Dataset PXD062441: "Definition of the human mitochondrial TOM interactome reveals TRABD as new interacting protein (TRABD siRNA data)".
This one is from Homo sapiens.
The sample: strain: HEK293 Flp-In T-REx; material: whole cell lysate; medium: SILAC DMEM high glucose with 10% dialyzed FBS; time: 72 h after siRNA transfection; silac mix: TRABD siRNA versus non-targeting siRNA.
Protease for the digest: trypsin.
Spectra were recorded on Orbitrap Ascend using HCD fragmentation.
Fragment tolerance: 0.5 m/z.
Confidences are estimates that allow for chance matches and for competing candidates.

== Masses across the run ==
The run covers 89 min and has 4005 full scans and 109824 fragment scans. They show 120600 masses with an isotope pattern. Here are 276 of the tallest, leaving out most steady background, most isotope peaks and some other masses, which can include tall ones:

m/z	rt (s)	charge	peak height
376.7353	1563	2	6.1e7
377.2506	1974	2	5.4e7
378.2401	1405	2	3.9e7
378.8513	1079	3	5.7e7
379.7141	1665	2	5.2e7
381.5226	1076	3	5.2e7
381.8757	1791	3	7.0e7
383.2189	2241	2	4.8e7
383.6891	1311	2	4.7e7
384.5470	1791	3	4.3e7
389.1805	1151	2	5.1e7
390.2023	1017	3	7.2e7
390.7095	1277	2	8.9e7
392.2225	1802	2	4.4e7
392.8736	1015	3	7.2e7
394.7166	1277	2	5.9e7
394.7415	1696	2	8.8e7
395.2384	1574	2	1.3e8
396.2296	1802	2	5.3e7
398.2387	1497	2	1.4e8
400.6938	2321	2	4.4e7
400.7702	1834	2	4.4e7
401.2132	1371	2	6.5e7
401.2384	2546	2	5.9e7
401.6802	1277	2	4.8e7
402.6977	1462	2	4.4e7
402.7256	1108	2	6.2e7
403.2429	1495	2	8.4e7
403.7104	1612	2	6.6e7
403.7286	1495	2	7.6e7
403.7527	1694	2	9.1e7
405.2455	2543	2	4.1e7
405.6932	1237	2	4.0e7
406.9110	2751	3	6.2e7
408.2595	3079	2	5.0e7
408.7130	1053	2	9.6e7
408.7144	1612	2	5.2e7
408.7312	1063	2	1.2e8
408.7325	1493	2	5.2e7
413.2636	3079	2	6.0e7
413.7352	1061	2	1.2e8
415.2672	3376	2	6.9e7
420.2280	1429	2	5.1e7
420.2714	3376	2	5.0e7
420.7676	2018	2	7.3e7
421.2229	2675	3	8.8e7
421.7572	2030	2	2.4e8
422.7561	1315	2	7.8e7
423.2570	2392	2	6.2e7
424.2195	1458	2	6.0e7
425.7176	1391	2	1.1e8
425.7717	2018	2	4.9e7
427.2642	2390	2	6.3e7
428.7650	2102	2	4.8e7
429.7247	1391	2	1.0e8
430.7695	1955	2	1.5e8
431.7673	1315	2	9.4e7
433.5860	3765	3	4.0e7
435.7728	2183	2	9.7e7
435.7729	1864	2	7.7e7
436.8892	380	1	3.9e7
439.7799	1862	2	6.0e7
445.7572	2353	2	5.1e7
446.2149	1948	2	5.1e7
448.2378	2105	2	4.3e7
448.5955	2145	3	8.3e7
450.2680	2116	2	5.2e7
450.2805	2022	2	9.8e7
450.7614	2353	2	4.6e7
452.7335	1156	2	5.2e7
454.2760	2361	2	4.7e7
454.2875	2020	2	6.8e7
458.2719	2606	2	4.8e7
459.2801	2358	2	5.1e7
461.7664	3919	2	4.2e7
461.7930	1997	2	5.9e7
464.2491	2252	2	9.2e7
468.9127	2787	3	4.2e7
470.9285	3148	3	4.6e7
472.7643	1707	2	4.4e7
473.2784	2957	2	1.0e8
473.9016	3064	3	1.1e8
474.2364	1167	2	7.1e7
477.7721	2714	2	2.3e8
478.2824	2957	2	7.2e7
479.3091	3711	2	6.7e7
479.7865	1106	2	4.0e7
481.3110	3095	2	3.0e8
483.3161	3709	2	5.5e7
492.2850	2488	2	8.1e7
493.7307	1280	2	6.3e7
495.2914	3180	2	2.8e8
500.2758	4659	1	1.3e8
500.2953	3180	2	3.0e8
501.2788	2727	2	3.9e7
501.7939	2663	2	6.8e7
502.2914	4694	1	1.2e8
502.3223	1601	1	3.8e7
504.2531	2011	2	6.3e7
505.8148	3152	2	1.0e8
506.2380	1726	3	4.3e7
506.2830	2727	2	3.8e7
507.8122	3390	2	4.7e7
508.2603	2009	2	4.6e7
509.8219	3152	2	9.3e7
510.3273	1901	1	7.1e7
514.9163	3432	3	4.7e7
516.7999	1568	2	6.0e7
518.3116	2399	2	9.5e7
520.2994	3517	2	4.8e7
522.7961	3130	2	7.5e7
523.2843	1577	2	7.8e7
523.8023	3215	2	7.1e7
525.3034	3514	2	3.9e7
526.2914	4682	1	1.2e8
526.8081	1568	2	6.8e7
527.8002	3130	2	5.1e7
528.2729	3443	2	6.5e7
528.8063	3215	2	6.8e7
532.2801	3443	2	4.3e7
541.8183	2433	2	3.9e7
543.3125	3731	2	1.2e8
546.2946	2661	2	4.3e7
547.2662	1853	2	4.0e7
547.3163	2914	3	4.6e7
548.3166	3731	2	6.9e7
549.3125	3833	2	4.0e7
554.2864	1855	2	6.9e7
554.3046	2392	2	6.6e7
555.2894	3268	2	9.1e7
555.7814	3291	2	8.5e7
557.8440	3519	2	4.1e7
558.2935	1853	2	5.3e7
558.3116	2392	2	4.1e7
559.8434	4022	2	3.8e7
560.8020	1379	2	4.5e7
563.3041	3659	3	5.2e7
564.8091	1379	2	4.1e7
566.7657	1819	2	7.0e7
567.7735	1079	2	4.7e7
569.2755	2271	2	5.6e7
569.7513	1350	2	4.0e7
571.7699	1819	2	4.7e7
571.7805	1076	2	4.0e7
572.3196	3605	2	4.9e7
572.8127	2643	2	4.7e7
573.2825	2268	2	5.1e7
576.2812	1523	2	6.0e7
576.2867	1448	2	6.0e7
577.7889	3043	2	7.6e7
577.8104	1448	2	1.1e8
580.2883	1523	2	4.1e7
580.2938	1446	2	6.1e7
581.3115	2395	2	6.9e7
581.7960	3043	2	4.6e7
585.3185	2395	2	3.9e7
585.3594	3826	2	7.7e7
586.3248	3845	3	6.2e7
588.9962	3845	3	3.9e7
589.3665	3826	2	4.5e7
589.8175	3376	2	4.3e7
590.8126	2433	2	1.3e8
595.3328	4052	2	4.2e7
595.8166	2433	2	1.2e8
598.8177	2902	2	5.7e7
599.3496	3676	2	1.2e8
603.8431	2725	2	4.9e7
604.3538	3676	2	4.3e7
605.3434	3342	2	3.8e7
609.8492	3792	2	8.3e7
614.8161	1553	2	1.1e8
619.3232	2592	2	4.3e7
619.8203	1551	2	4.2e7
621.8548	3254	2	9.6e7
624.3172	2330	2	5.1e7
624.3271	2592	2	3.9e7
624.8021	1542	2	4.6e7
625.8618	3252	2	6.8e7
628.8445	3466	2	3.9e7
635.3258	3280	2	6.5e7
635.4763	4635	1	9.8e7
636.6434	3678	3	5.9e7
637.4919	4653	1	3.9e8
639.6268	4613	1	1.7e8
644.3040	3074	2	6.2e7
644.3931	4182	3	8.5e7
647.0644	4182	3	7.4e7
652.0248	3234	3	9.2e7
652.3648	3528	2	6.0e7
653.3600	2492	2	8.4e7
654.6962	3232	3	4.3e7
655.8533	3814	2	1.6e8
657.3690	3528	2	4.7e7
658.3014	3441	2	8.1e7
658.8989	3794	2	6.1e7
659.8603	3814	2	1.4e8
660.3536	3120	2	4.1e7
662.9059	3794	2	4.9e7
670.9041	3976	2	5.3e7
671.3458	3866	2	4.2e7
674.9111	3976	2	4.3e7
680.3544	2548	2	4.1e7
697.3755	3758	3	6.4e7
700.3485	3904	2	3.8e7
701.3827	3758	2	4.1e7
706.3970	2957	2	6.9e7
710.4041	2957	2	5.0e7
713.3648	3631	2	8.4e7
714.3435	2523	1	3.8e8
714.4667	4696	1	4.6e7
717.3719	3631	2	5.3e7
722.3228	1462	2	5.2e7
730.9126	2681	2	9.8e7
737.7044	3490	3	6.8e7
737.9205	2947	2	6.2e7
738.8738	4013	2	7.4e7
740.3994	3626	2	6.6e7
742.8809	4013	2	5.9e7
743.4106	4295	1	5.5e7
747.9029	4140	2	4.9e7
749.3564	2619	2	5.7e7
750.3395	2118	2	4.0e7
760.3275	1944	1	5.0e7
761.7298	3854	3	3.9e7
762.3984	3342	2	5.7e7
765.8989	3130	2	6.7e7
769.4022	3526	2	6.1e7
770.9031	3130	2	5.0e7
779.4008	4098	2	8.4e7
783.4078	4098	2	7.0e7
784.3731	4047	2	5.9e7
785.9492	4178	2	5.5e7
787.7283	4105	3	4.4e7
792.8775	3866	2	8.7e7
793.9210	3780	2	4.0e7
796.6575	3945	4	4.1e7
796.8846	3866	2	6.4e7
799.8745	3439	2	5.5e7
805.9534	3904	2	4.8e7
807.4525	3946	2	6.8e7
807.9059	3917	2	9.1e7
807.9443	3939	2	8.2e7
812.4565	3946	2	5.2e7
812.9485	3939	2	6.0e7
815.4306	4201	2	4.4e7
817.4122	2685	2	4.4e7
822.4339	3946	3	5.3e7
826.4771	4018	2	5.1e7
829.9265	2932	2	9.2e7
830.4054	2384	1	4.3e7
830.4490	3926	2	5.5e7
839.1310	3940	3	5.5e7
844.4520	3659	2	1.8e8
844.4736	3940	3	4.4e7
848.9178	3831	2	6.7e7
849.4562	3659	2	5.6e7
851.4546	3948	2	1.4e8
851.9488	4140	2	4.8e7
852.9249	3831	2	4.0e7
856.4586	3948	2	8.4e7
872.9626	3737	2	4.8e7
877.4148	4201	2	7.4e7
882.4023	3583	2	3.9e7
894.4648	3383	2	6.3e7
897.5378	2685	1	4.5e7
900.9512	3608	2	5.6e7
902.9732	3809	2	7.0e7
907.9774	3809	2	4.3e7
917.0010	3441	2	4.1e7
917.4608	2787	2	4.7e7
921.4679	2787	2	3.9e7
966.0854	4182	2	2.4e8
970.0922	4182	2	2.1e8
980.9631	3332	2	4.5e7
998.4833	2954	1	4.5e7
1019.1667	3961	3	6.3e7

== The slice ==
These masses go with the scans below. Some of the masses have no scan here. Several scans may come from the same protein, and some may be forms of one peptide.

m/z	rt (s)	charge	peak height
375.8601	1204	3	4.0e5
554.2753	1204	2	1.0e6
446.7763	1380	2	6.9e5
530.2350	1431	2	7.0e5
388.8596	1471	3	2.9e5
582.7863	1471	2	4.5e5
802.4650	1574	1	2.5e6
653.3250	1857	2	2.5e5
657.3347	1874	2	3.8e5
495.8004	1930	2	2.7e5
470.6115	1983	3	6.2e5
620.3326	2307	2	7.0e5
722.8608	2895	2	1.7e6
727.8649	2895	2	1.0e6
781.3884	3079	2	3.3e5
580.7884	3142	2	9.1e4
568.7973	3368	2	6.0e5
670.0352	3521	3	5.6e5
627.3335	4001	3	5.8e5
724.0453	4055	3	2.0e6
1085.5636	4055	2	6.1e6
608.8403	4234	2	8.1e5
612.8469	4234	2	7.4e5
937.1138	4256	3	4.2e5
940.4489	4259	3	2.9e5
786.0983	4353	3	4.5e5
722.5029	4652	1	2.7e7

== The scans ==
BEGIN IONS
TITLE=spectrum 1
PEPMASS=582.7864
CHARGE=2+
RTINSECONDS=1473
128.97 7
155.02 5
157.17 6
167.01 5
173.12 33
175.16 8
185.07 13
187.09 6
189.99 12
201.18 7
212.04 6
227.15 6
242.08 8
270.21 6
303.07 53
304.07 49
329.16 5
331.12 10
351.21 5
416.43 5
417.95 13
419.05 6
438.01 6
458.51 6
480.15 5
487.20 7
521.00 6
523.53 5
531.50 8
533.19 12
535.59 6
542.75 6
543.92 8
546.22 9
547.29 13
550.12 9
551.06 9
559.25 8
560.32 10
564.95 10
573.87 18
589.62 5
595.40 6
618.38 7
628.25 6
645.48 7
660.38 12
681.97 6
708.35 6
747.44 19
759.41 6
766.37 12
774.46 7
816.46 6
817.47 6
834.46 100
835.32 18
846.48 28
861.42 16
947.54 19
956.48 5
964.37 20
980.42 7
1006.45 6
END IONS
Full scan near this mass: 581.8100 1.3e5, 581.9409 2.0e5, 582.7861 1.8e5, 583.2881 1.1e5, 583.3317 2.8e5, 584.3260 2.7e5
Candidate: (+57.02)-C(+57.02)LSSLKDER
Certainty: 90%
Peak assignments: y1 +R = 175.16 | y4 +KDE = 547.29 | y5 +L = 660.38 | y6 +S = 747.44 | y7 +S = 834.46 | y7^2+ = 417.95 | y8 +L = 947.54 | b2 +(+57.02)-C(+57.02)L = 331.12 | b5 +SSL = 618.38 | b7 +KD = 861.42 | y1-H2O = 157.17 | y7-H2O = 816.46 | b4-H2O = 487.20 | a1 = 189.99 | a2 = 303.07 | p-H2O^2+ = 573.87 | y7 isotope = 835.32

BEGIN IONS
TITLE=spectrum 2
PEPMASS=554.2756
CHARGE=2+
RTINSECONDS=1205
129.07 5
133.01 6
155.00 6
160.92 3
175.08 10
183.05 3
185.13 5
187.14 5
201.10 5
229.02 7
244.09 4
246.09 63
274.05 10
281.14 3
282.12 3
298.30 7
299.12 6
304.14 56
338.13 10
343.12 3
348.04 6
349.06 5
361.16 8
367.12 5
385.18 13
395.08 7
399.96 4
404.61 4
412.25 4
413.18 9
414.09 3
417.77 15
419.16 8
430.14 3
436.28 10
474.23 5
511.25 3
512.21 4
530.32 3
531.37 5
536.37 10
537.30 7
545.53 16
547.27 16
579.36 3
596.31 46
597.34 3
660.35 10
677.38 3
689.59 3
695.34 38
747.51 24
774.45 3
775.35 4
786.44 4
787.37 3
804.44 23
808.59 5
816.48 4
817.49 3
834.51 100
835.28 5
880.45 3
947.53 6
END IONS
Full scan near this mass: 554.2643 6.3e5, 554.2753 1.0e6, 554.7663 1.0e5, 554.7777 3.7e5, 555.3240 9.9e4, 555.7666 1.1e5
Against scan 1, the neutral mass is about 57.02 Da lighter. Shared peaks include that scan's y1, y4, y5, y6, y7, y7^2+ and y8. Shifted by that mass: that scan's b2 to 274.05, b7 to 804.44.
Candidate: C(+57.02)LSSLKDER
Certainty: 99%
Peak assignments: y1 +R = 175.08 | y2 +E = 304.14 | y3 +D = 419.16 | y4 +K = 547.27 | y5 +L = 660.35 | y6 +S = 747.51 | y7 +S = 834.51 | y7^2+ = 417.77 | y8 +L = 947.53 | y8^2+ = 474.23 | b2 +C(+57.02)L = 274.05 | b3 +S = 361.16 | b7 = 804.44 | y4-NH3 = 530.32 | y7-H2O = 816.48 | b3-H2O = 343.12 | b4-H2O = 430.14 | b7-H2O = 786.44 | a1 = 133.01 | a2 = 246.09 | p-H2O^2+ = 545.53

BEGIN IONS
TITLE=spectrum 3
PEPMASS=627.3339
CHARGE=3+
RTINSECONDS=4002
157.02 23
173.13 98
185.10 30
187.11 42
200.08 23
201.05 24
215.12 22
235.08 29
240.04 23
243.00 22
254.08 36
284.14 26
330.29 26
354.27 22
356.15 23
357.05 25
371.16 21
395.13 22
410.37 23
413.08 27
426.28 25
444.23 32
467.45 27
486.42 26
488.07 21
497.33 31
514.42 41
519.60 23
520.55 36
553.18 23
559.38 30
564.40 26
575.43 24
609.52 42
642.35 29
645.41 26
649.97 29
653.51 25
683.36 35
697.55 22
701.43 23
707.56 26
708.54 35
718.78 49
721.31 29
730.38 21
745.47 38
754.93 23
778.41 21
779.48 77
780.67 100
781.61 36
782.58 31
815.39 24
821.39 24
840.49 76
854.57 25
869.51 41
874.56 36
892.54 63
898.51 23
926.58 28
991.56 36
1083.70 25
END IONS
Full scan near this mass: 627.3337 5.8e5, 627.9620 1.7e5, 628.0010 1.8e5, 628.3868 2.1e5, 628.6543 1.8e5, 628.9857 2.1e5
Candidate: SIDQFANLVLHQTVER(+10.01)
Certainty: 99%
Peak assignments: y1 +R(+10.01) = 185.10 | y4 +TVE = 514.42 | y5 +Q = 642.35 | y6 +H = 779.48 | y7 +L = 892.54 | y8 +V = 991.56 | y9^2+ +L = 553.18 | y11^2+ +AN = 645.41 | y12^2+ +F = 718.78 | y14^2+ +DQ = 840.49 | b2 +SI = 201.05 | b4 +DQ = 444.23 | b4-H2O = 426.28 | a2 = 173.13

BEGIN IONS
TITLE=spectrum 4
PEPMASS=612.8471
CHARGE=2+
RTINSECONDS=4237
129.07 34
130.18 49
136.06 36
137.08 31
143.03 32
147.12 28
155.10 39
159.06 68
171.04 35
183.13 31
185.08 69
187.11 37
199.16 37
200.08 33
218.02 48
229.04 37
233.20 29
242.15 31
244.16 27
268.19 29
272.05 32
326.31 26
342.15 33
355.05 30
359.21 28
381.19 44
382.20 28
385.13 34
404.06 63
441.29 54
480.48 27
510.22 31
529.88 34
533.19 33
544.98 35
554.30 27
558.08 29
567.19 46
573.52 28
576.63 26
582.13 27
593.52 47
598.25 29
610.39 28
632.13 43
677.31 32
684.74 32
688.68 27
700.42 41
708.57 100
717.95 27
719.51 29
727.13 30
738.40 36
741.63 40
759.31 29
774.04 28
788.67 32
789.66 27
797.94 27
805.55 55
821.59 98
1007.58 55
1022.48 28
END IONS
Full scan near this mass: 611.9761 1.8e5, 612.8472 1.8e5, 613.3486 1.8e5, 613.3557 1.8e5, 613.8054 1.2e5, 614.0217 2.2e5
Candidate: C(+57.02)GWLDLVLLK(+8.01)
Certainty: 99%
Peak assignments: y1 +K(+8.01) = 155.10 | y2 +L = 268.19 | y3 +L = 381.19 | y4 +V = 480.48 | y5 +L = 593.52 | y6 +D = 708.57 | y6^2+ = 355.05 | y7 +L = 821.59 | y8 +W = 1007.58 | b2 +C(+57.02)G = 218.02 | b3 +W = 404.06 | b5 +LD = 632.13 | imm. W = 159.06

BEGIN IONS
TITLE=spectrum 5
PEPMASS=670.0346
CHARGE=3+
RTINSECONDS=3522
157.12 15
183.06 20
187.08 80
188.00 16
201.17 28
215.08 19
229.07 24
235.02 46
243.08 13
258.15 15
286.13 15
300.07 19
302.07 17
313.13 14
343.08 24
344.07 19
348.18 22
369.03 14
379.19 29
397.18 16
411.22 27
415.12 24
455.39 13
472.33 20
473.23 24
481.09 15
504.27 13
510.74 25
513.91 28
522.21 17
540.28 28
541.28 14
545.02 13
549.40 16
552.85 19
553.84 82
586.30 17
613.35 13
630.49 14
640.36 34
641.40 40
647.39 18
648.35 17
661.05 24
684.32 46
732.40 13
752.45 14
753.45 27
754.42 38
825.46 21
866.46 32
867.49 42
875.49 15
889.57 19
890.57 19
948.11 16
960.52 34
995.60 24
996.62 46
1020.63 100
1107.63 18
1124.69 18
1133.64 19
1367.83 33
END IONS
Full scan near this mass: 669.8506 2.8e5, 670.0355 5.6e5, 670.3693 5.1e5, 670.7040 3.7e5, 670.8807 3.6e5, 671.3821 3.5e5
Candidate: LDGEIIPHIPANQEVLNK(+8.01)
Certainty: 80%
Peak assignments: y9 = 1020.63 | y9^2+ = 510.74 | y10 +I = 1133.64 | y12 +PH = 1367.83 | y12^2+ = 684.32 | y17^2+ = 948.11 | b2 +LD = 229.07 | b3 +G = 286.13 | b4 +E = 415.12 | b6 +II = 641.40 | b8 +PH = 875.49 | b4-H2O = 397.18 | a2 = 201.17 | a3 = 258.15 | a6 = 613.35

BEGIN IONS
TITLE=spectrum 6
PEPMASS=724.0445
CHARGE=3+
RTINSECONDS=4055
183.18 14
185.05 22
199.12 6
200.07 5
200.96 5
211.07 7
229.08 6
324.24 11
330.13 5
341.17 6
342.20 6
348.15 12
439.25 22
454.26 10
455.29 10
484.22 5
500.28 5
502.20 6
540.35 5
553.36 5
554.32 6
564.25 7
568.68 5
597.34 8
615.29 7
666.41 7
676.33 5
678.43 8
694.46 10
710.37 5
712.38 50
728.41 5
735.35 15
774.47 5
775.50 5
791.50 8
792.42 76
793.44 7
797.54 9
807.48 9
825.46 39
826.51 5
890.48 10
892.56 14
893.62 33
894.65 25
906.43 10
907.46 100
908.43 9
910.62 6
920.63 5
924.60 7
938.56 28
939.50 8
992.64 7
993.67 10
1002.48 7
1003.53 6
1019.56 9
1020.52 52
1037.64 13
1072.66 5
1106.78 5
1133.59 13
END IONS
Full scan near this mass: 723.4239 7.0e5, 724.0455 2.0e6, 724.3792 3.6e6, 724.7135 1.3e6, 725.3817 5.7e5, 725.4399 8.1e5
Candidate: LVPLLDTGDIIIDGGNSEYR(+10.01)
Certainty: 99%
Peak assignments: y1 +R(+10.01) = 185.05 | y2 +Y = 348.15 | y4 +SE = 564.25 | y5 +N = 678.43 | y6 +G = 735.35 | y7 +G = 792.42 | y8 +D = 907.46 | y8^2+ = 454.26 | y9 +I = 1020.52 | y10 +I = 1133.59 | b9 = 924.60 | b10 +I = 1037.64 | b19^2+ = 993.67 | y7-H2O = 774.47 | y8-NH3 = 890.48 | y9-H2O = 1002.48 | b8-H2O = 791.50 | y7 isotope = 793.44 | y8 isotope = 908.43

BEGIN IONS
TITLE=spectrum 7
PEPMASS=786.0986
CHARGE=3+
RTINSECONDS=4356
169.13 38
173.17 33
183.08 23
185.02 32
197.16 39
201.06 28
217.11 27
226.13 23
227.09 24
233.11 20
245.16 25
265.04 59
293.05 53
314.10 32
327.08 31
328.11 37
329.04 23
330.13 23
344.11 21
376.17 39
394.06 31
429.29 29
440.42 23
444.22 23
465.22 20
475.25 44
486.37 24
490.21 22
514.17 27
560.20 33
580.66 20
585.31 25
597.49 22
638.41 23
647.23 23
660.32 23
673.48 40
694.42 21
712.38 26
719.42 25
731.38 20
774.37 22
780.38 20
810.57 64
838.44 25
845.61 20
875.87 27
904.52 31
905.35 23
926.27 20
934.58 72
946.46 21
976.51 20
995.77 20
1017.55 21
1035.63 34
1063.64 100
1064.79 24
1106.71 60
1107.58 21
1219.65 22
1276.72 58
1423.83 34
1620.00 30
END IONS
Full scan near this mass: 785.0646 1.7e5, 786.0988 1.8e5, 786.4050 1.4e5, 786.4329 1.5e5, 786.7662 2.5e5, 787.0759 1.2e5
Candidate: YETVIMPVFGIATPFHIATIK(+8.01)
Certainty: 99%
Peak assignments: y4 = 440.42 | y8 = 934.58 | y9 +T = 1035.63 | y10 +A = 1106.71 | y11 +I = 1219.65 | y12 +G = 1276.72 | y13 +F = 1423.83 | y15 +PV = 1620.00 | y15^2+ = 810.57 | y16^2+ +M = 875.87 | b2 +YE = 293.05 | b3 +T = 394.06 | y9-H2O = 1017.55 | b3-H2O = 376.17 | b6-H2O = 719.42 | b10-H2O^2+ = 560.20 | a2 = 265.04 | a4 = 465.22 | b4-H2O or y13^3+ = 475.25 | p-H2O^3+ = 780.38 | y10 isotope = 1107.58

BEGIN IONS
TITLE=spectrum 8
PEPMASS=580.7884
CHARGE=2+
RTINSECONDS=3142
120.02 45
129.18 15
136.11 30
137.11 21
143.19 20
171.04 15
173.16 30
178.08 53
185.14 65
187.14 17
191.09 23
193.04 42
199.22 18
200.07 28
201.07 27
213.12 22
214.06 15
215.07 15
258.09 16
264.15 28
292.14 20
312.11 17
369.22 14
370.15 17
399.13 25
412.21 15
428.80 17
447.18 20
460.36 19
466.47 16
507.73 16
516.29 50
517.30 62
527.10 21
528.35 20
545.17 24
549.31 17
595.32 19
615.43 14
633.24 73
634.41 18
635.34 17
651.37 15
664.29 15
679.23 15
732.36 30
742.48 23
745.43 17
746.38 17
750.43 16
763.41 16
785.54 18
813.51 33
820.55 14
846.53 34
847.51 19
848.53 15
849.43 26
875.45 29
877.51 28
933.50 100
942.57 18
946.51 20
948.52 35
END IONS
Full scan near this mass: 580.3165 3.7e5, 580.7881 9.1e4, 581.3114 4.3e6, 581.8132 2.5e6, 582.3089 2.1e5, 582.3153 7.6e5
Candidate: GGISNVWFDR(+10.01)
Certainty: 99%
Peak assignments: y1 +R(+10.01) = 185.14 | y3 +FD = 447.18 | y4 +W = 633.24 | y5 +V = 732.36 | y6 +N = 846.53 | y7 +S = 933.50 | b5-NH3 = 412.21 | a3 = 200.07 | imm. F = 120.02 | y4 isotope = 634.41 | y6 isotope = 847.51

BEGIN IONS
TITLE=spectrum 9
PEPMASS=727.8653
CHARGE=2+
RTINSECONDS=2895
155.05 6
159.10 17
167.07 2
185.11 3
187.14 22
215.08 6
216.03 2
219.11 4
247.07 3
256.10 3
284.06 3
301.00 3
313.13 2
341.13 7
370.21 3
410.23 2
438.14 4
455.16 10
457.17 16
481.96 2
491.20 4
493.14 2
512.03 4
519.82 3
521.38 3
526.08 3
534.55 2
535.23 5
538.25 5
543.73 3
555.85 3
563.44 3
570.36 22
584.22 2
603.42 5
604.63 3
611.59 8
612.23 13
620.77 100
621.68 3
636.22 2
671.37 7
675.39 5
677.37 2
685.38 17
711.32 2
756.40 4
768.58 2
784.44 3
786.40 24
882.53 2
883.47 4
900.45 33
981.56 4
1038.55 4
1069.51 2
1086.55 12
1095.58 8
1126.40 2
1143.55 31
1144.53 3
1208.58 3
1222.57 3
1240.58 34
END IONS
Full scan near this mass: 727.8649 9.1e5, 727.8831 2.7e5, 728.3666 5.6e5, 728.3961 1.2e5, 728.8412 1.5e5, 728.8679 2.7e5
Candidate: TLPGWNTDISNAR(+10.01)
Certainty: 99%
Peak assignments: y1 +R(+10.01) = 185.11 | y2 +A = 256.10 | y3 +N = 370.21 | y4 +S = 457.17 | y5 +I = 570.36 | y6 +D = 685.38 | y7 +T = 786.40 | y8 +N = 900.45 | y9 +W = 1086.55 | y9^2+ = 543.73 | y10 +G = 1143.55 | y11 +P = 1240.58 | y11^2+ = 620.77 | y12^2+ +L = 677.37 | b2 +TL = 215.08 | y1-H2O = 167.07 | y8-NH3 = 883.47 | y9-NH3 = 1069.51 | y11-H2O = 1222.57 | b9-NH3 = 981.56 | a2 = 187.14 | a4 = 341.13 | imm. W = 159.10 | y10 isotope = 1144.53

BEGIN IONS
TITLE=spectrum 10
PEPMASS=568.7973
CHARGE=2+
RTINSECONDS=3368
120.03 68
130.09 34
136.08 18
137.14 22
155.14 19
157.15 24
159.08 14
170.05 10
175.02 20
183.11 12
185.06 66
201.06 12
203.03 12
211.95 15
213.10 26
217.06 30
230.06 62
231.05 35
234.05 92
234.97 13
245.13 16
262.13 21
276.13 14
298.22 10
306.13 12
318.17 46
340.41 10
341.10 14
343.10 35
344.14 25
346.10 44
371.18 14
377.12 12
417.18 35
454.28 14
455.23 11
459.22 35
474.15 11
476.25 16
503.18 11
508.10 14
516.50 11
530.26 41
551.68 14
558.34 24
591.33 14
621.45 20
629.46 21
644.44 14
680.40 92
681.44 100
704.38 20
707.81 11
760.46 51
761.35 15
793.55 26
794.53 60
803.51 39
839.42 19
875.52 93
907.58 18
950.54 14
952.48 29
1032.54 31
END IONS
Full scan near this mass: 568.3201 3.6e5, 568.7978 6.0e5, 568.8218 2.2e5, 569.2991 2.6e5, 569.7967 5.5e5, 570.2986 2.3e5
Candidate: NFDMVIVYK(+8.01)
Certainty: 99%
Peak assignments: y1 +K(+8.01) = 155.14 | y2 +Y = 318.17 | y3 +V = 417.18 | y4 +I = 530.26 | y5 +V = 629.46 | y6 +M = 760.46 | y7 +D = 875.52 | b2 +NF = 262.13 | b3 +D = 377.12 | b4 +M = 508.10 | y1-H2O = 137.14 | b2-NH3 = 245.13 | a2 = 234.05 | imm. F = 120.03 | imm. Y = 136.08 | y6 isotope = 761.35

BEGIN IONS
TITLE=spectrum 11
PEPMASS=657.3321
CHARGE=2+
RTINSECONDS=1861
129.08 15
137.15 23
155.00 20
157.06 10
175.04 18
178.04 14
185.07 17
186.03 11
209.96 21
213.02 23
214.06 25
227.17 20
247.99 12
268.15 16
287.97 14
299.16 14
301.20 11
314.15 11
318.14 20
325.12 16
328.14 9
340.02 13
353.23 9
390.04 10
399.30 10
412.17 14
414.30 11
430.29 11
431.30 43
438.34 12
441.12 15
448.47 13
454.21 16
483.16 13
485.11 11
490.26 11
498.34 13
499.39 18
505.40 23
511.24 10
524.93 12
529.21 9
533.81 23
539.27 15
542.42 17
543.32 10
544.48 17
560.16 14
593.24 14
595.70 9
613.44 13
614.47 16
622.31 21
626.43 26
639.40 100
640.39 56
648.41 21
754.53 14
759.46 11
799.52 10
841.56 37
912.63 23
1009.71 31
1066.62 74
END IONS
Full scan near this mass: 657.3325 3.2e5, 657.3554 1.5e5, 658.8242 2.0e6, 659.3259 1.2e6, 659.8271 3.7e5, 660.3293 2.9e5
Candidate: SC(+57.02)GPASQSTLGLK(+8.01)
Certainty: 99%
Peak assignments: y1 +K(+8.01) = 155.00 | y2 +L = 268.15 | y3 +G = 325.12 | y4 +L = 438.34 | y5 +T = 539.27 | y6 +S = 626.43 | y7 +Q = 754.53 | y8 +S = 841.56 | y9 +A = 912.63 | y10 +P = 1009.71 | y10^2+ = 505.40 | y11 +G = 1066.62 | y11^2+ = 533.81 | b2 +SC(+57.02) = 247.99 | b6 = 560.16 | y1-H2O = 137.15 | p-H2O^2+ = 648.41

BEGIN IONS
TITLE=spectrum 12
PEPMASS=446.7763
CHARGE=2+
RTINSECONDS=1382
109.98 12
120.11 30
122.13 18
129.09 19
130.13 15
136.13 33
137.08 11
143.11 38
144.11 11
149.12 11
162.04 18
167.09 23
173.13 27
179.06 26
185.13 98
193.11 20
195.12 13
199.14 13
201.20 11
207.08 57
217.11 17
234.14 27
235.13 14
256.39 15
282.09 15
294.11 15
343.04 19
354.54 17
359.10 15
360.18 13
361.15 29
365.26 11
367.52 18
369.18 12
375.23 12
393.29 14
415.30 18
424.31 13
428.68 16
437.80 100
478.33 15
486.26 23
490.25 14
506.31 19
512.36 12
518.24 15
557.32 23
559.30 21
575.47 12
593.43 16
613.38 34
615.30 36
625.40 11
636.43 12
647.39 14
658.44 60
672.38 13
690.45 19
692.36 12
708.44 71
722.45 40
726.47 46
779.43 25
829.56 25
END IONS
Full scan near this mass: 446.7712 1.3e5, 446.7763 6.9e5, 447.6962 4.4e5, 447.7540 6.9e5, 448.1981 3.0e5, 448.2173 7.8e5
Candidate: R(+10.01)LIISDR(+10.01)
Certainty: 99%
Peak assignments: y1 +R(+10.01) = 185.13 | y5 = 613.38 | y6 +L = 726.47 | b3 +R(+10.01)LI = 393.29 | b4 +I = 506.31 | b5 +S = 593.43 | b6 +D = 708.44 | y1-H2O = 167.09 | y3-H2O = 369.18 | b3-H2O = 375.23 | b5-H2O = 575.47 | b6-H2O = 690.45 | a3 = 365.26 | p-H2O^2+ = 437.80

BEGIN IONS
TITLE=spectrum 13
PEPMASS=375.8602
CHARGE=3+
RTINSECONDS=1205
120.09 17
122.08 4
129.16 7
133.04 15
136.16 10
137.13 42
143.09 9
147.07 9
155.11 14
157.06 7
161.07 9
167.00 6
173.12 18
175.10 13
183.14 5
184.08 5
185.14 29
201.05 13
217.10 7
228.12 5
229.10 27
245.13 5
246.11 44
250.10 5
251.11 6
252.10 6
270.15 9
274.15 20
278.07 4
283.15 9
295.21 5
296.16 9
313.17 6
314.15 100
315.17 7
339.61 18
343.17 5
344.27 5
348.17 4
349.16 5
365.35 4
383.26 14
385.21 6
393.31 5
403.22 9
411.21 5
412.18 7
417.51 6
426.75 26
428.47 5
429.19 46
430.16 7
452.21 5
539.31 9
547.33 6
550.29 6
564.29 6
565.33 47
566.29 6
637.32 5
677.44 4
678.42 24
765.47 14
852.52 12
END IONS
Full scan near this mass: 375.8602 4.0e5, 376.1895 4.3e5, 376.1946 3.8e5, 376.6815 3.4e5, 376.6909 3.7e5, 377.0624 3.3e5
Relative to scan 2, this peptide measures about 18.02 Da heavier. Shared peaks include that scan's b2. Moved by the same mass, divided by the ion's charge: that scan's y4 to 565.33, y5 to 678.42, y6 to 765.47, y7 to 852.52, y7^2+ to 426.75.
Candidate: C(+57.02)LSSLK(+8.01)DER(+10.01)
Certainty: 99%
Peak assignments: y1 +R(+10.01) = 185.14 | y2 +E = 314.15 | y3 +D = 429.19 | y4 +K(+8.01) = 565.33 | y4^2+ = 283.15 | y5 +L = 678.42 | y5^2+ = 339.61 | y6 +S = 765.47 | y6^2+ = 383.26 | y7 +S = 852.52 | y7^2+ = 426.75 | b2 +C(+57.02)L = 274.15 | y2-H2O = 296.16 | y3-H2O = 411.21 | y3-NH3 = 412.18 | y4-H2O = 547.33 | b3-H2O = 343.17 | a1 = 133.04 | a2 = 246.11 | y4 isotope = 566.29

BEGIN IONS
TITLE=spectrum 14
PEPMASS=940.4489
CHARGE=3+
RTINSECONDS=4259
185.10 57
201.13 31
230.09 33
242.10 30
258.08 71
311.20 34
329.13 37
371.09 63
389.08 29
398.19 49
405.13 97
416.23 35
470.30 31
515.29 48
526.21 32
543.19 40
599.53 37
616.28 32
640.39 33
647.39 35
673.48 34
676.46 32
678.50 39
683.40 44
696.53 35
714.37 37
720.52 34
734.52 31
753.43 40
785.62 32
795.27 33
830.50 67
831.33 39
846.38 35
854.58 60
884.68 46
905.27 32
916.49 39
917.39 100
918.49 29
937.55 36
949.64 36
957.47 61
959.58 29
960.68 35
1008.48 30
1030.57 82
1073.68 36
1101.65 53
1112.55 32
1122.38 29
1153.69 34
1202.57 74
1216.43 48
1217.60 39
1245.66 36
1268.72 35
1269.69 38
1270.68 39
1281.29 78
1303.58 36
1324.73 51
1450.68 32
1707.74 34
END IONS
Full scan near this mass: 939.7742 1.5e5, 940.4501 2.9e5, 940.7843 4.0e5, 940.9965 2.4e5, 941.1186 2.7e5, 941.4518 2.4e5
Candidate: AVSTGVQAGIPMPC(+57.02)FTTALSFYDGYR(+10.01)
Certainty: 99%
Peak assignments: y1 +R(+10.01) = 185.10 | y3 +GY = 405.13 | y5 +YD = 683.40 | y6 +F = 830.50 | y7 +S = 917.39 | y8 +L = 1030.57 | y9 +A = 1101.65 | y10 +T = 1202.57 | y11 +T = 1303.58 | y12 +F = 1450.68 | y14 +PC(+57.02) = 1707.74 | y14^2+ = 854.58 | b3 +AVS = 258.08 | b5 +TG = 416.23 | b6 +V = 515.29 | b8 +QA = 714.37 | b10 +GI = 884.68 | b12 +PM = 1112.55 | y16-H2O^2+ = 959.58 | b14-H2O^2+ = 676.46 | a3 = 230.09 | y6 isotope = 831.33 | y7 isotope = 918.49

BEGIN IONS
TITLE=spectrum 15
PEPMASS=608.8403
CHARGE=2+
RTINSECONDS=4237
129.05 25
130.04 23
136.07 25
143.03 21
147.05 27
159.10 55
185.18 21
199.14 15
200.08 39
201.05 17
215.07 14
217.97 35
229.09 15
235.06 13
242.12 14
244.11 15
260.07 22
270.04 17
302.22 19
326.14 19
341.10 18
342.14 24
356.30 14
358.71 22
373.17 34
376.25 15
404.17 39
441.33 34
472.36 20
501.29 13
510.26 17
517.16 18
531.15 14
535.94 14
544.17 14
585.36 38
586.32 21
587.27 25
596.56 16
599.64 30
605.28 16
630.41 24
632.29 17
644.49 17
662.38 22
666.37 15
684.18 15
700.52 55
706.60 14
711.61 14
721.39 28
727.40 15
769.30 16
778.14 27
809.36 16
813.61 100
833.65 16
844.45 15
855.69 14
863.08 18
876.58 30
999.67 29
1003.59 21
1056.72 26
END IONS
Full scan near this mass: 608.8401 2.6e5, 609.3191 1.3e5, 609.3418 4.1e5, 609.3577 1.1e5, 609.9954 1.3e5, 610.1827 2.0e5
Against scan 4, the neutral mass is about 8.01 Da lighter. The peaks in common include that scan's b2, b3 and b5. Moved by the same mass: that scan's y1 to 147.05, y2 to 260.07, y3 to 373.17, y4 to 472.36, y5 to 585.36.
Candidate: C(+57.02)GWLDLVLLK
Certainty: 99%
Peak assignments: y1 +K = 147.05 | y2 +L = 260.07 | y3 +L = 373.17 | y4 +V = 472.36 | y5 +L = 585.36 | y6 +D = 700.52 | y7 +L = 813.61 | y8 +W = 999.67 | y9 +G = 1056.72 | b2 +C(+57.02)G = 217.97 | b3 +W = 404.17 | b4 +L = 517.16 | b5 +D = 632.29 | b7 +LV = 844.45 | y1-H2O = 129.05 | y2-H2O = 242.12 | y3-NH3 = 356.30 | b2-H2O = 200.08 | b6-H2O = 727.40 | a3 = 376.25 | p-H2O^2+ = 599.64 | imm. W = 159.10

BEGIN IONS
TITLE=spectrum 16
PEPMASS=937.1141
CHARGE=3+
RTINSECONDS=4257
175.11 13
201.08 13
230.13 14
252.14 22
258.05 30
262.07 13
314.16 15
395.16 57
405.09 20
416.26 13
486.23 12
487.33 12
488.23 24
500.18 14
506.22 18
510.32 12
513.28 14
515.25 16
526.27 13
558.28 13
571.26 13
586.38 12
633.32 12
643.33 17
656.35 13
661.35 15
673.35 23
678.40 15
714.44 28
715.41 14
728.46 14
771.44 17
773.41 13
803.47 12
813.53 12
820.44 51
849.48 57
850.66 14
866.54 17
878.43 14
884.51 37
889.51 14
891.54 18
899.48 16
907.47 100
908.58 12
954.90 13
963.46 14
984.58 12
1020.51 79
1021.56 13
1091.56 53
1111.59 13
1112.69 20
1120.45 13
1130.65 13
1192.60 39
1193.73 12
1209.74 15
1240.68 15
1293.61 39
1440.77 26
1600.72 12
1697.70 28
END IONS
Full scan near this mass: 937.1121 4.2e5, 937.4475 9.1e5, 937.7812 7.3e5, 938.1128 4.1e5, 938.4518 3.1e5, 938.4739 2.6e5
Against scan 14, this peptide measures about 10.00 Da lighter. The peaks in common include scan 14's b3, b5, b6, b8, b10 and b12. Moved by the same mass: that scan's y1 to 175.11, y3 to 395.16, y5 to 673.35, y6 to 820.44, y7 to 907.47.
Candidate: AVSTGVQAGIPMPC(+57.02)FTTALSFYDGYR
Certainty: 99%
Peak assignments: y1 +R = 175.11 | y3 +GY = 395.16 | y4 +D = 510.32 | y5 +Y = 673.35 | y6 +F = 820.44 | y7 +S = 907.47 | y8 +L = 1020.51 | y9 +A = 1091.56 | y10 +T = 1192.60 | y11 +T = 1293.61 | y12 +F = 1440.77 | y13 +C(+57.02) = 1600.72 | y14 +P = 1697.70 | y14^2+ = 849.48 | y16^2+ +PM = 963.46 | b3 +AVS = 258.05 | b5 +TG = 416.26 | b6 +V = 515.25 | b7 +Q = 643.33 | b8 +A = 714.44 | b9 +G = 771.44 | b10 +I = 884.51 | b12 +PM = 1112.69 | b13 +P = 1209.74 | y5-NH3 = 656.35 | y6-NH3 = 803.47 | y7-H2O = 889.51 | b10-H2O = 866.54 | a3 = 230.13 | a6 = 487.33 | b8 isotope = 715.41 | y7 isotope = 908.58 | y8 isotope = 1021.56 | y10 isotope = 1193.73

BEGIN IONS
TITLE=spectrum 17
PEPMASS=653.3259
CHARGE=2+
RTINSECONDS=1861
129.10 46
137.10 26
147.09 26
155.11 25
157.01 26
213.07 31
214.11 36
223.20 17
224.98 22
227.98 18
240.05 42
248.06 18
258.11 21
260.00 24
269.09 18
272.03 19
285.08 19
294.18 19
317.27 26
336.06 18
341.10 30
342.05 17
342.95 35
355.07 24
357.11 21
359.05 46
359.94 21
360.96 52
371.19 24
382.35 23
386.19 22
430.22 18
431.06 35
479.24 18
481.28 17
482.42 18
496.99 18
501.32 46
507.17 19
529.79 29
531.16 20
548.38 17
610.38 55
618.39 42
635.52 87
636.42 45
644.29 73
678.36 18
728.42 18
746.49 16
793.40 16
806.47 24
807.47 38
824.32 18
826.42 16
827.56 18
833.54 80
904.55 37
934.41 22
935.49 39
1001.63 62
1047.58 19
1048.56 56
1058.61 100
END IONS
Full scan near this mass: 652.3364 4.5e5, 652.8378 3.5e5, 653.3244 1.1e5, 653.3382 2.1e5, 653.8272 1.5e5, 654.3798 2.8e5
Relative to scan 11, the neutral mass is about 8.01 Da lighter. The peaks in common include that scan's b2. Moved by the same mass: scan 11's y1 to 147.09, y3 to 317.27, y4 to 430.22, y6 to 618.39, y7 to 746.49.
Candidate: SC(+57.02)GPASQSTLGLK
Certainty: 99%
Peak assignments: y1 +K = 147.09 | y3 +GL = 317.27 | y4 +L = 430.22 | y6 +ST = 618.39 | y7 +Q = 746.49 | y8 +S = 833.54 | y9 +A = 904.55 | y10 +P = 1001.63 | y10^2+ = 501.32 | y11 +G = 1058.61 | y11^2+ = 529.79 | b2 +SC(+57.02) = 248.06 | y1-H2O = 129.10 | p-H2O^2+ = 644.29

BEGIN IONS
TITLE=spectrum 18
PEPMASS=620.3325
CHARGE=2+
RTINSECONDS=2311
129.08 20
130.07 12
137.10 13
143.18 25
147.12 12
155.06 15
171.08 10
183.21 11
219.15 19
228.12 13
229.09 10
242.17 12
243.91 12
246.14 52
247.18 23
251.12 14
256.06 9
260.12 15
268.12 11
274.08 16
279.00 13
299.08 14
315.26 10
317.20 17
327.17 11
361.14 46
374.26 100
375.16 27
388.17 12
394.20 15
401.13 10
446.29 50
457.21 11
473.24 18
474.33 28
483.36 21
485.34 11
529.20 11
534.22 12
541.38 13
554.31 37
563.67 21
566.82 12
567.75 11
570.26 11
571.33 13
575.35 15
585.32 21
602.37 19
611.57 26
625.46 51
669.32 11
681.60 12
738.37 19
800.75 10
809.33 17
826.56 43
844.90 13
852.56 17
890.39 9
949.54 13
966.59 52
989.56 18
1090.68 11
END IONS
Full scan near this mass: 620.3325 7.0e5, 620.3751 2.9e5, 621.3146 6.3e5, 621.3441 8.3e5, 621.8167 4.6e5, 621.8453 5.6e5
Candidate: C(+57.02)LNNLAASQLK(+8.01)
Certainty: 99%
Peak assignments: y1 +K(+8.01) = 155.06 | y2 +L = 268.12 | y4 +SQ = 483.36 | y5 +A = 554.31 | y6 +A = 625.46 | y7 +L = 738.37 | y8 +N = 852.56 | y9 +N = 966.59 | b2 +C(+57.02)L = 274.08 | b3 +N = 388.17 | y9-NH3 = 949.54 | b2-H2O = 256.06 | b6-NH3 = 669.32 | a2 = 246.14 | a4 = 474.33 | p-H2O^2+ = 611.57

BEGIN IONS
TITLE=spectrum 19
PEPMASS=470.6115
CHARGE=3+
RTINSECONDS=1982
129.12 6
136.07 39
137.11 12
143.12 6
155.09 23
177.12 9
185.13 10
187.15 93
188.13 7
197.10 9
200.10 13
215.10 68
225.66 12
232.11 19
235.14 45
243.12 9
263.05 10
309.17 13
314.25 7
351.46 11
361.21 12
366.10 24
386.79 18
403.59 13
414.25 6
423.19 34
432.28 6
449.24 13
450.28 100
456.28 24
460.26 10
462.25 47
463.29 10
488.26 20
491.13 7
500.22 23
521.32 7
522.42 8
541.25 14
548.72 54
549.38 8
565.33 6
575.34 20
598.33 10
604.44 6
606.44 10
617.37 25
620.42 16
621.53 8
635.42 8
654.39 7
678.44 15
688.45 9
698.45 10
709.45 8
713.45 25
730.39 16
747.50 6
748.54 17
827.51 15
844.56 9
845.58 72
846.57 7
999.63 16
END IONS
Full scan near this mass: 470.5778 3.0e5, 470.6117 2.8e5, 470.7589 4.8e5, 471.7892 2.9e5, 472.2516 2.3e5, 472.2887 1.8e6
Candidate: TLVPGPPGSSR(+10.01)PVK(+8.01)
Certainty: 99%
Peak assignments: y1 +K(+8.01) = 155.09 | y5 = 604.44 | y7 +GS = 748.54 | y8 +P = 845.58 | y8^2+ = 423.19 | y10 +GP = 999.63 | y10^2+ = 500.22 | y11^2+ +P = 548.72 | y12^2+ +V = 598.33 | b2 +TL = 215.10 | b3 +V = 314.25 | b6 +PGP = 565.33 | y8-H2O = 827.51 | y8-H2O^2+ = 414.25 | b5-H2O = 450.28 | b11-H2O^2+ = 521.32 | a2 = 187.15 | b8-H2O^2+ or y3 = 351.46 | y8 isotope = 846.57

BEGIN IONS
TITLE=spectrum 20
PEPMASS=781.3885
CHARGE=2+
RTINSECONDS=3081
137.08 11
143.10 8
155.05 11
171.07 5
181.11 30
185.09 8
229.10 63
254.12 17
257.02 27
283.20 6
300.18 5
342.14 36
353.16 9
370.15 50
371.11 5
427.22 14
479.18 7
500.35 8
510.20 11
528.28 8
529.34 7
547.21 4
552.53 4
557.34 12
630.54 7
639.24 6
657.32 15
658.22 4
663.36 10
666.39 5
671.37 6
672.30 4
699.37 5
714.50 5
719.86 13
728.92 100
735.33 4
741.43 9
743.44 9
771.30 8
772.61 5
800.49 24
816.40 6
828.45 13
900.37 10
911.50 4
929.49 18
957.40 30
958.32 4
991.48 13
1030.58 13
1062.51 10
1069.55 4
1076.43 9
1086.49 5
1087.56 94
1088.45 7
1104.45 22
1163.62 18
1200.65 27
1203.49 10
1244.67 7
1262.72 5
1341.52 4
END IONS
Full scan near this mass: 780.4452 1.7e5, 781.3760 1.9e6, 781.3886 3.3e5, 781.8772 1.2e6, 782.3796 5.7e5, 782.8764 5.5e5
Candidate: GLEVTAYSPLGSSDR(+10.01)
Certainty: 99%
Peak assignments: y1 +R(+10.01) = 185.09 | y7 = 741.43 | y8 +S = 828.45 | y9 +Y = 991.48 | y10 +A = 1062.51 | y11 +T = 1163.62 | b2 +GL = 171.07 | b5 +EVT = 500.35 | y3-NH3 = 370.15 | b9-H2O = 900.37 | a2 = 143.10 | p-H2O^2+ = 772.61 | y3-NH3 isotope = 371.11

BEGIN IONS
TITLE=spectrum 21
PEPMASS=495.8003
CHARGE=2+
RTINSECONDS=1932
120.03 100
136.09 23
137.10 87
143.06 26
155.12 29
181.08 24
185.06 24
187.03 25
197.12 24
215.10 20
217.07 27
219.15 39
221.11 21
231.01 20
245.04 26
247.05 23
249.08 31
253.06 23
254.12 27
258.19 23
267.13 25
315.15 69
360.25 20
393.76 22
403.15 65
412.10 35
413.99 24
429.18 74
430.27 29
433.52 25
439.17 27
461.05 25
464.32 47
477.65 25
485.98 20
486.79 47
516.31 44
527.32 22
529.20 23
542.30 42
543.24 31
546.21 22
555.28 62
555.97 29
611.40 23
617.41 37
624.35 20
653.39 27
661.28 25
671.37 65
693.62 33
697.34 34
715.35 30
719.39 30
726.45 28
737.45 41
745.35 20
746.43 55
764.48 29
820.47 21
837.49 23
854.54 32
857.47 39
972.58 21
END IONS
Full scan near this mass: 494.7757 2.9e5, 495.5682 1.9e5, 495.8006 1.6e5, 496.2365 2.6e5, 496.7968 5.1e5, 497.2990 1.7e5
Candidate: K(+8.01)QDFPLVK(+8.01)
Certainty: 99%
Peak assignments: y1 +K(+8.01) = 155.12 | y2 +V = 254.12 | y4 +PL = 464.32 | y5 +F = 611.40 | y6 +D = 726.45 | y7 +Q = 854.54 | b4 = 527.32 | b5 +P = 624.35 | b6 +L = 737.45 | y1-H2O = 137.10 | y7-NH3 = 837.49 | b2-H2O = 247.05 | b6-H2O = 719.39 | p-H2O^2+ = 486.79 | imm. F = 120.03

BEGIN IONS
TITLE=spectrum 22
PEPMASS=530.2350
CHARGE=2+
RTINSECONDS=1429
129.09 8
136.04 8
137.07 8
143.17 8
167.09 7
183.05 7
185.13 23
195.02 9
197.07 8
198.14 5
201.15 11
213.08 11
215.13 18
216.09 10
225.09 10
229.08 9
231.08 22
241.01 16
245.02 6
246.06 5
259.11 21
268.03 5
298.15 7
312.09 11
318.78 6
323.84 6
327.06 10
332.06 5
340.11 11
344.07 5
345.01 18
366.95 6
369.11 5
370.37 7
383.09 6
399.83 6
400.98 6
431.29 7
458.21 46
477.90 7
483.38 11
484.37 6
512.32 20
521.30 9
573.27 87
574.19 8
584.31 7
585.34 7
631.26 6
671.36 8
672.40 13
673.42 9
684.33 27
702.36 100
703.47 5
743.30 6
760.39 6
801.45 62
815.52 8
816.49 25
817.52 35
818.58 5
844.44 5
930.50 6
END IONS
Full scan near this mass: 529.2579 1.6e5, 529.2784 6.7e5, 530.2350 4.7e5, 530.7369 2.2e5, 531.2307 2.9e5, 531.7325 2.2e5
Candidate: EEVEDLC(+57.02)R(+10.01)
Certainty: 99%
Peak assignments: y1 +R(+10.01) = 185.13 | y2 +C(+57.02) = 345.01 | y3 +L = 458.21 | y4 +D = 573.27 | y5 +E = 702.36 | y6 +V = 801.45 | y7 +E = 930.50 | b2 +EE = 259.11 | y1-H2O = 167.09 | y2-H2O = 327.06 | y5-H2O = 684.33 | b2-H2O = 241.01 | b3-H2O = 340.11 | b5-H2O = 584.31 | a2 = 231.08 | p-H2O^2+ = 521.30 | y4 isotope = 574.19 | y5 isotope = 703.47

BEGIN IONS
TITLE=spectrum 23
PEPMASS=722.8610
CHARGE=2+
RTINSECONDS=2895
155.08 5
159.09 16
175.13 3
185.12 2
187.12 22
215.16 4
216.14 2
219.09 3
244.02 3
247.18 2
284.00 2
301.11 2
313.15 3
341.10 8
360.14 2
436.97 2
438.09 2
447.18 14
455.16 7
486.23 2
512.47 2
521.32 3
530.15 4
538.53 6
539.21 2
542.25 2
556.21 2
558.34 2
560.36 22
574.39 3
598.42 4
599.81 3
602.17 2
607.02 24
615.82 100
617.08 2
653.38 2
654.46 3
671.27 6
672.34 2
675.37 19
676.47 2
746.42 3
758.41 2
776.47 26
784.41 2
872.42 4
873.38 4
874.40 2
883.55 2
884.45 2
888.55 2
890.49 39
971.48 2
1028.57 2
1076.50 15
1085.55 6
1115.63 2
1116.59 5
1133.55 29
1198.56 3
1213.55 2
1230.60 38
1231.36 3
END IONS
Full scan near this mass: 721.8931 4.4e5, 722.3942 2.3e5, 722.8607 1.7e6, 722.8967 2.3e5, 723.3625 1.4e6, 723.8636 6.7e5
Relative to scan 9, this peptide measures about 10.01 Da lighter. Recurring here: that scan's b2. Moved by the same mass: scan 9's y1 to 175.13, y4 to 447.18, y5 to 560.36, y6 to 675.37, y7 to 776.47.
Candidate: TLPGWNTDISNAR
Certainty: 99%
Peak assignments: y1 +R = 175.13 | y4 +SNA = 447.18 | y5 +I = 560.36 | y6 +D = 675.37 | y7 +T = 776.47 | y8 +N = 890.49 | y9 +W = 1076.50 | y10 +G = 1133.55 | y11 +P = 1230.60 | y11^2+ = 615.82 | b2 +TL = 215.16 | b10 = 1085.55 | y7-H2O = 758.41 | y8-H2O = 872.42 | y10-NH3 = 1116.59 | y11-H2O^2+ = 607.02 | a2 = 187.12 | a4 = 341.10 | imm. W = 159.09 | y6 isotope = 676.47

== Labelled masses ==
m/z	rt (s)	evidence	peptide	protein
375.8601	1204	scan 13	C(+57.02)LSSLK(+8.01)DER(+10.01)	PGD
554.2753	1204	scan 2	C(+57.02)LSSLKDER	PGD
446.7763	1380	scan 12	R(+10.01)LIISDR(+10.01)	ADSS2 (or a close relative)
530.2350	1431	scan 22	EEVEDLC(+57.02)R(+10.01)	ALDH18A1
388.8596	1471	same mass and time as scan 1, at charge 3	(+57.02)-C(+57.02)LSSLKDER	PGD
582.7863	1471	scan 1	(+57.02)-C(+57.02)LSSLKDER	PGD
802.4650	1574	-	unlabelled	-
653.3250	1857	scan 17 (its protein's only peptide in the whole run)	SC(+57.02)GPASQSTLGLK	NUSAP1 (rests on one peptide)
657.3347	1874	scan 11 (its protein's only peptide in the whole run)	SC(+57.02)GPASQSTLGLK(+8.01)	NUSAP1 (rests on one peptide)
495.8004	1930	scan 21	K(+8.01)QDFPLVK(+8.01)	ATP6V1E1
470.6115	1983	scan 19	TLVPGPPGSSR(+10.01)PVK(+8.01)	FKBP8
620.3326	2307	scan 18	C(+57.02)LNNLAASQLK(+8.01)	FKBP8
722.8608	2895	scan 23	TLPGWNTDISNAR	ADSS2
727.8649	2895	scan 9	TLPGWNTDISNAR(+10.01)	ADSS2
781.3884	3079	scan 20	GLEVTAYSPLGSSDR(+10.01)	AKR1A1
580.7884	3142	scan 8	GGISNVWFDR(+10.01)	LYPLAL1
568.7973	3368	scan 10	NFDMVIVYK(+8.01)	SUPT16H
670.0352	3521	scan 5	LDGEIIPHIPANQEVLNK(+8.01) (uncertain)	ADSS2, if the peptide is right
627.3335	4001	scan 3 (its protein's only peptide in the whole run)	SIDQFANLVLHQTVER(+10.01)	LSM1 (rests on one peptide)
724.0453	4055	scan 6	LVPLLDTGDIIIDGGNSEYR(+10.01)	PGD
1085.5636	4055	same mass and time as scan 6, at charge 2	LVPLLDTGDIIIDGGNSEYR(+10.01)	PGD
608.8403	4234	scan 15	C(+57.02)GWLDLVLLK	ADSS2
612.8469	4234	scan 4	C(+57.02)GWLDLVLLK(+8.01)	ADSS2
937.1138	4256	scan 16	AVSTGVQAGIPMPC(+57.02)FTTALSFYDGYR	PGD
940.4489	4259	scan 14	AVSTGVQAGIPMPC(+57.02)FTTALSFYDGYR(+10.01)	PGD
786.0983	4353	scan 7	YETVIMPVFGIATPFHIATIK(+8.01)	SUPT16H
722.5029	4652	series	likely a PEG-type polymer or detergent, in a series with steps of C2H4O	-

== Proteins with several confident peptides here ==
- Scans 1, 2, 6, 13, 14 and 16: 3 peptides of 6-phosphogluconate dehydrogenase, decarboxylating (PGD, P52209). These scans cover residues 88-107, 289-297 and 409-434 of its 483 residues.
- Scans 4, 9, 12, 15 and 23: 3 peptides of Adenylosuccinate synthetase isozyme 2 (ADSS2, P30520). These scans cover residues 126-132, 338-347 and 404-416 of its 456 residues. 1 of the peptides could also come from a close relative. Scan 5 may belong here too.
- Scans 7 and 10: 2 peptides of FACT complex subunit SPT16 (SUPT16H, Q9Y5B9). These scans cover residues 535-555 and 854-862 of its 1047 residues.
- Scans 18 and 19: 2 peptides of Peptidyl-prolyl cis-trans isomerase FKBP8 (FKBP8, Q14318). These scans cover residues 106-119 and 274-284 of its 412 residues.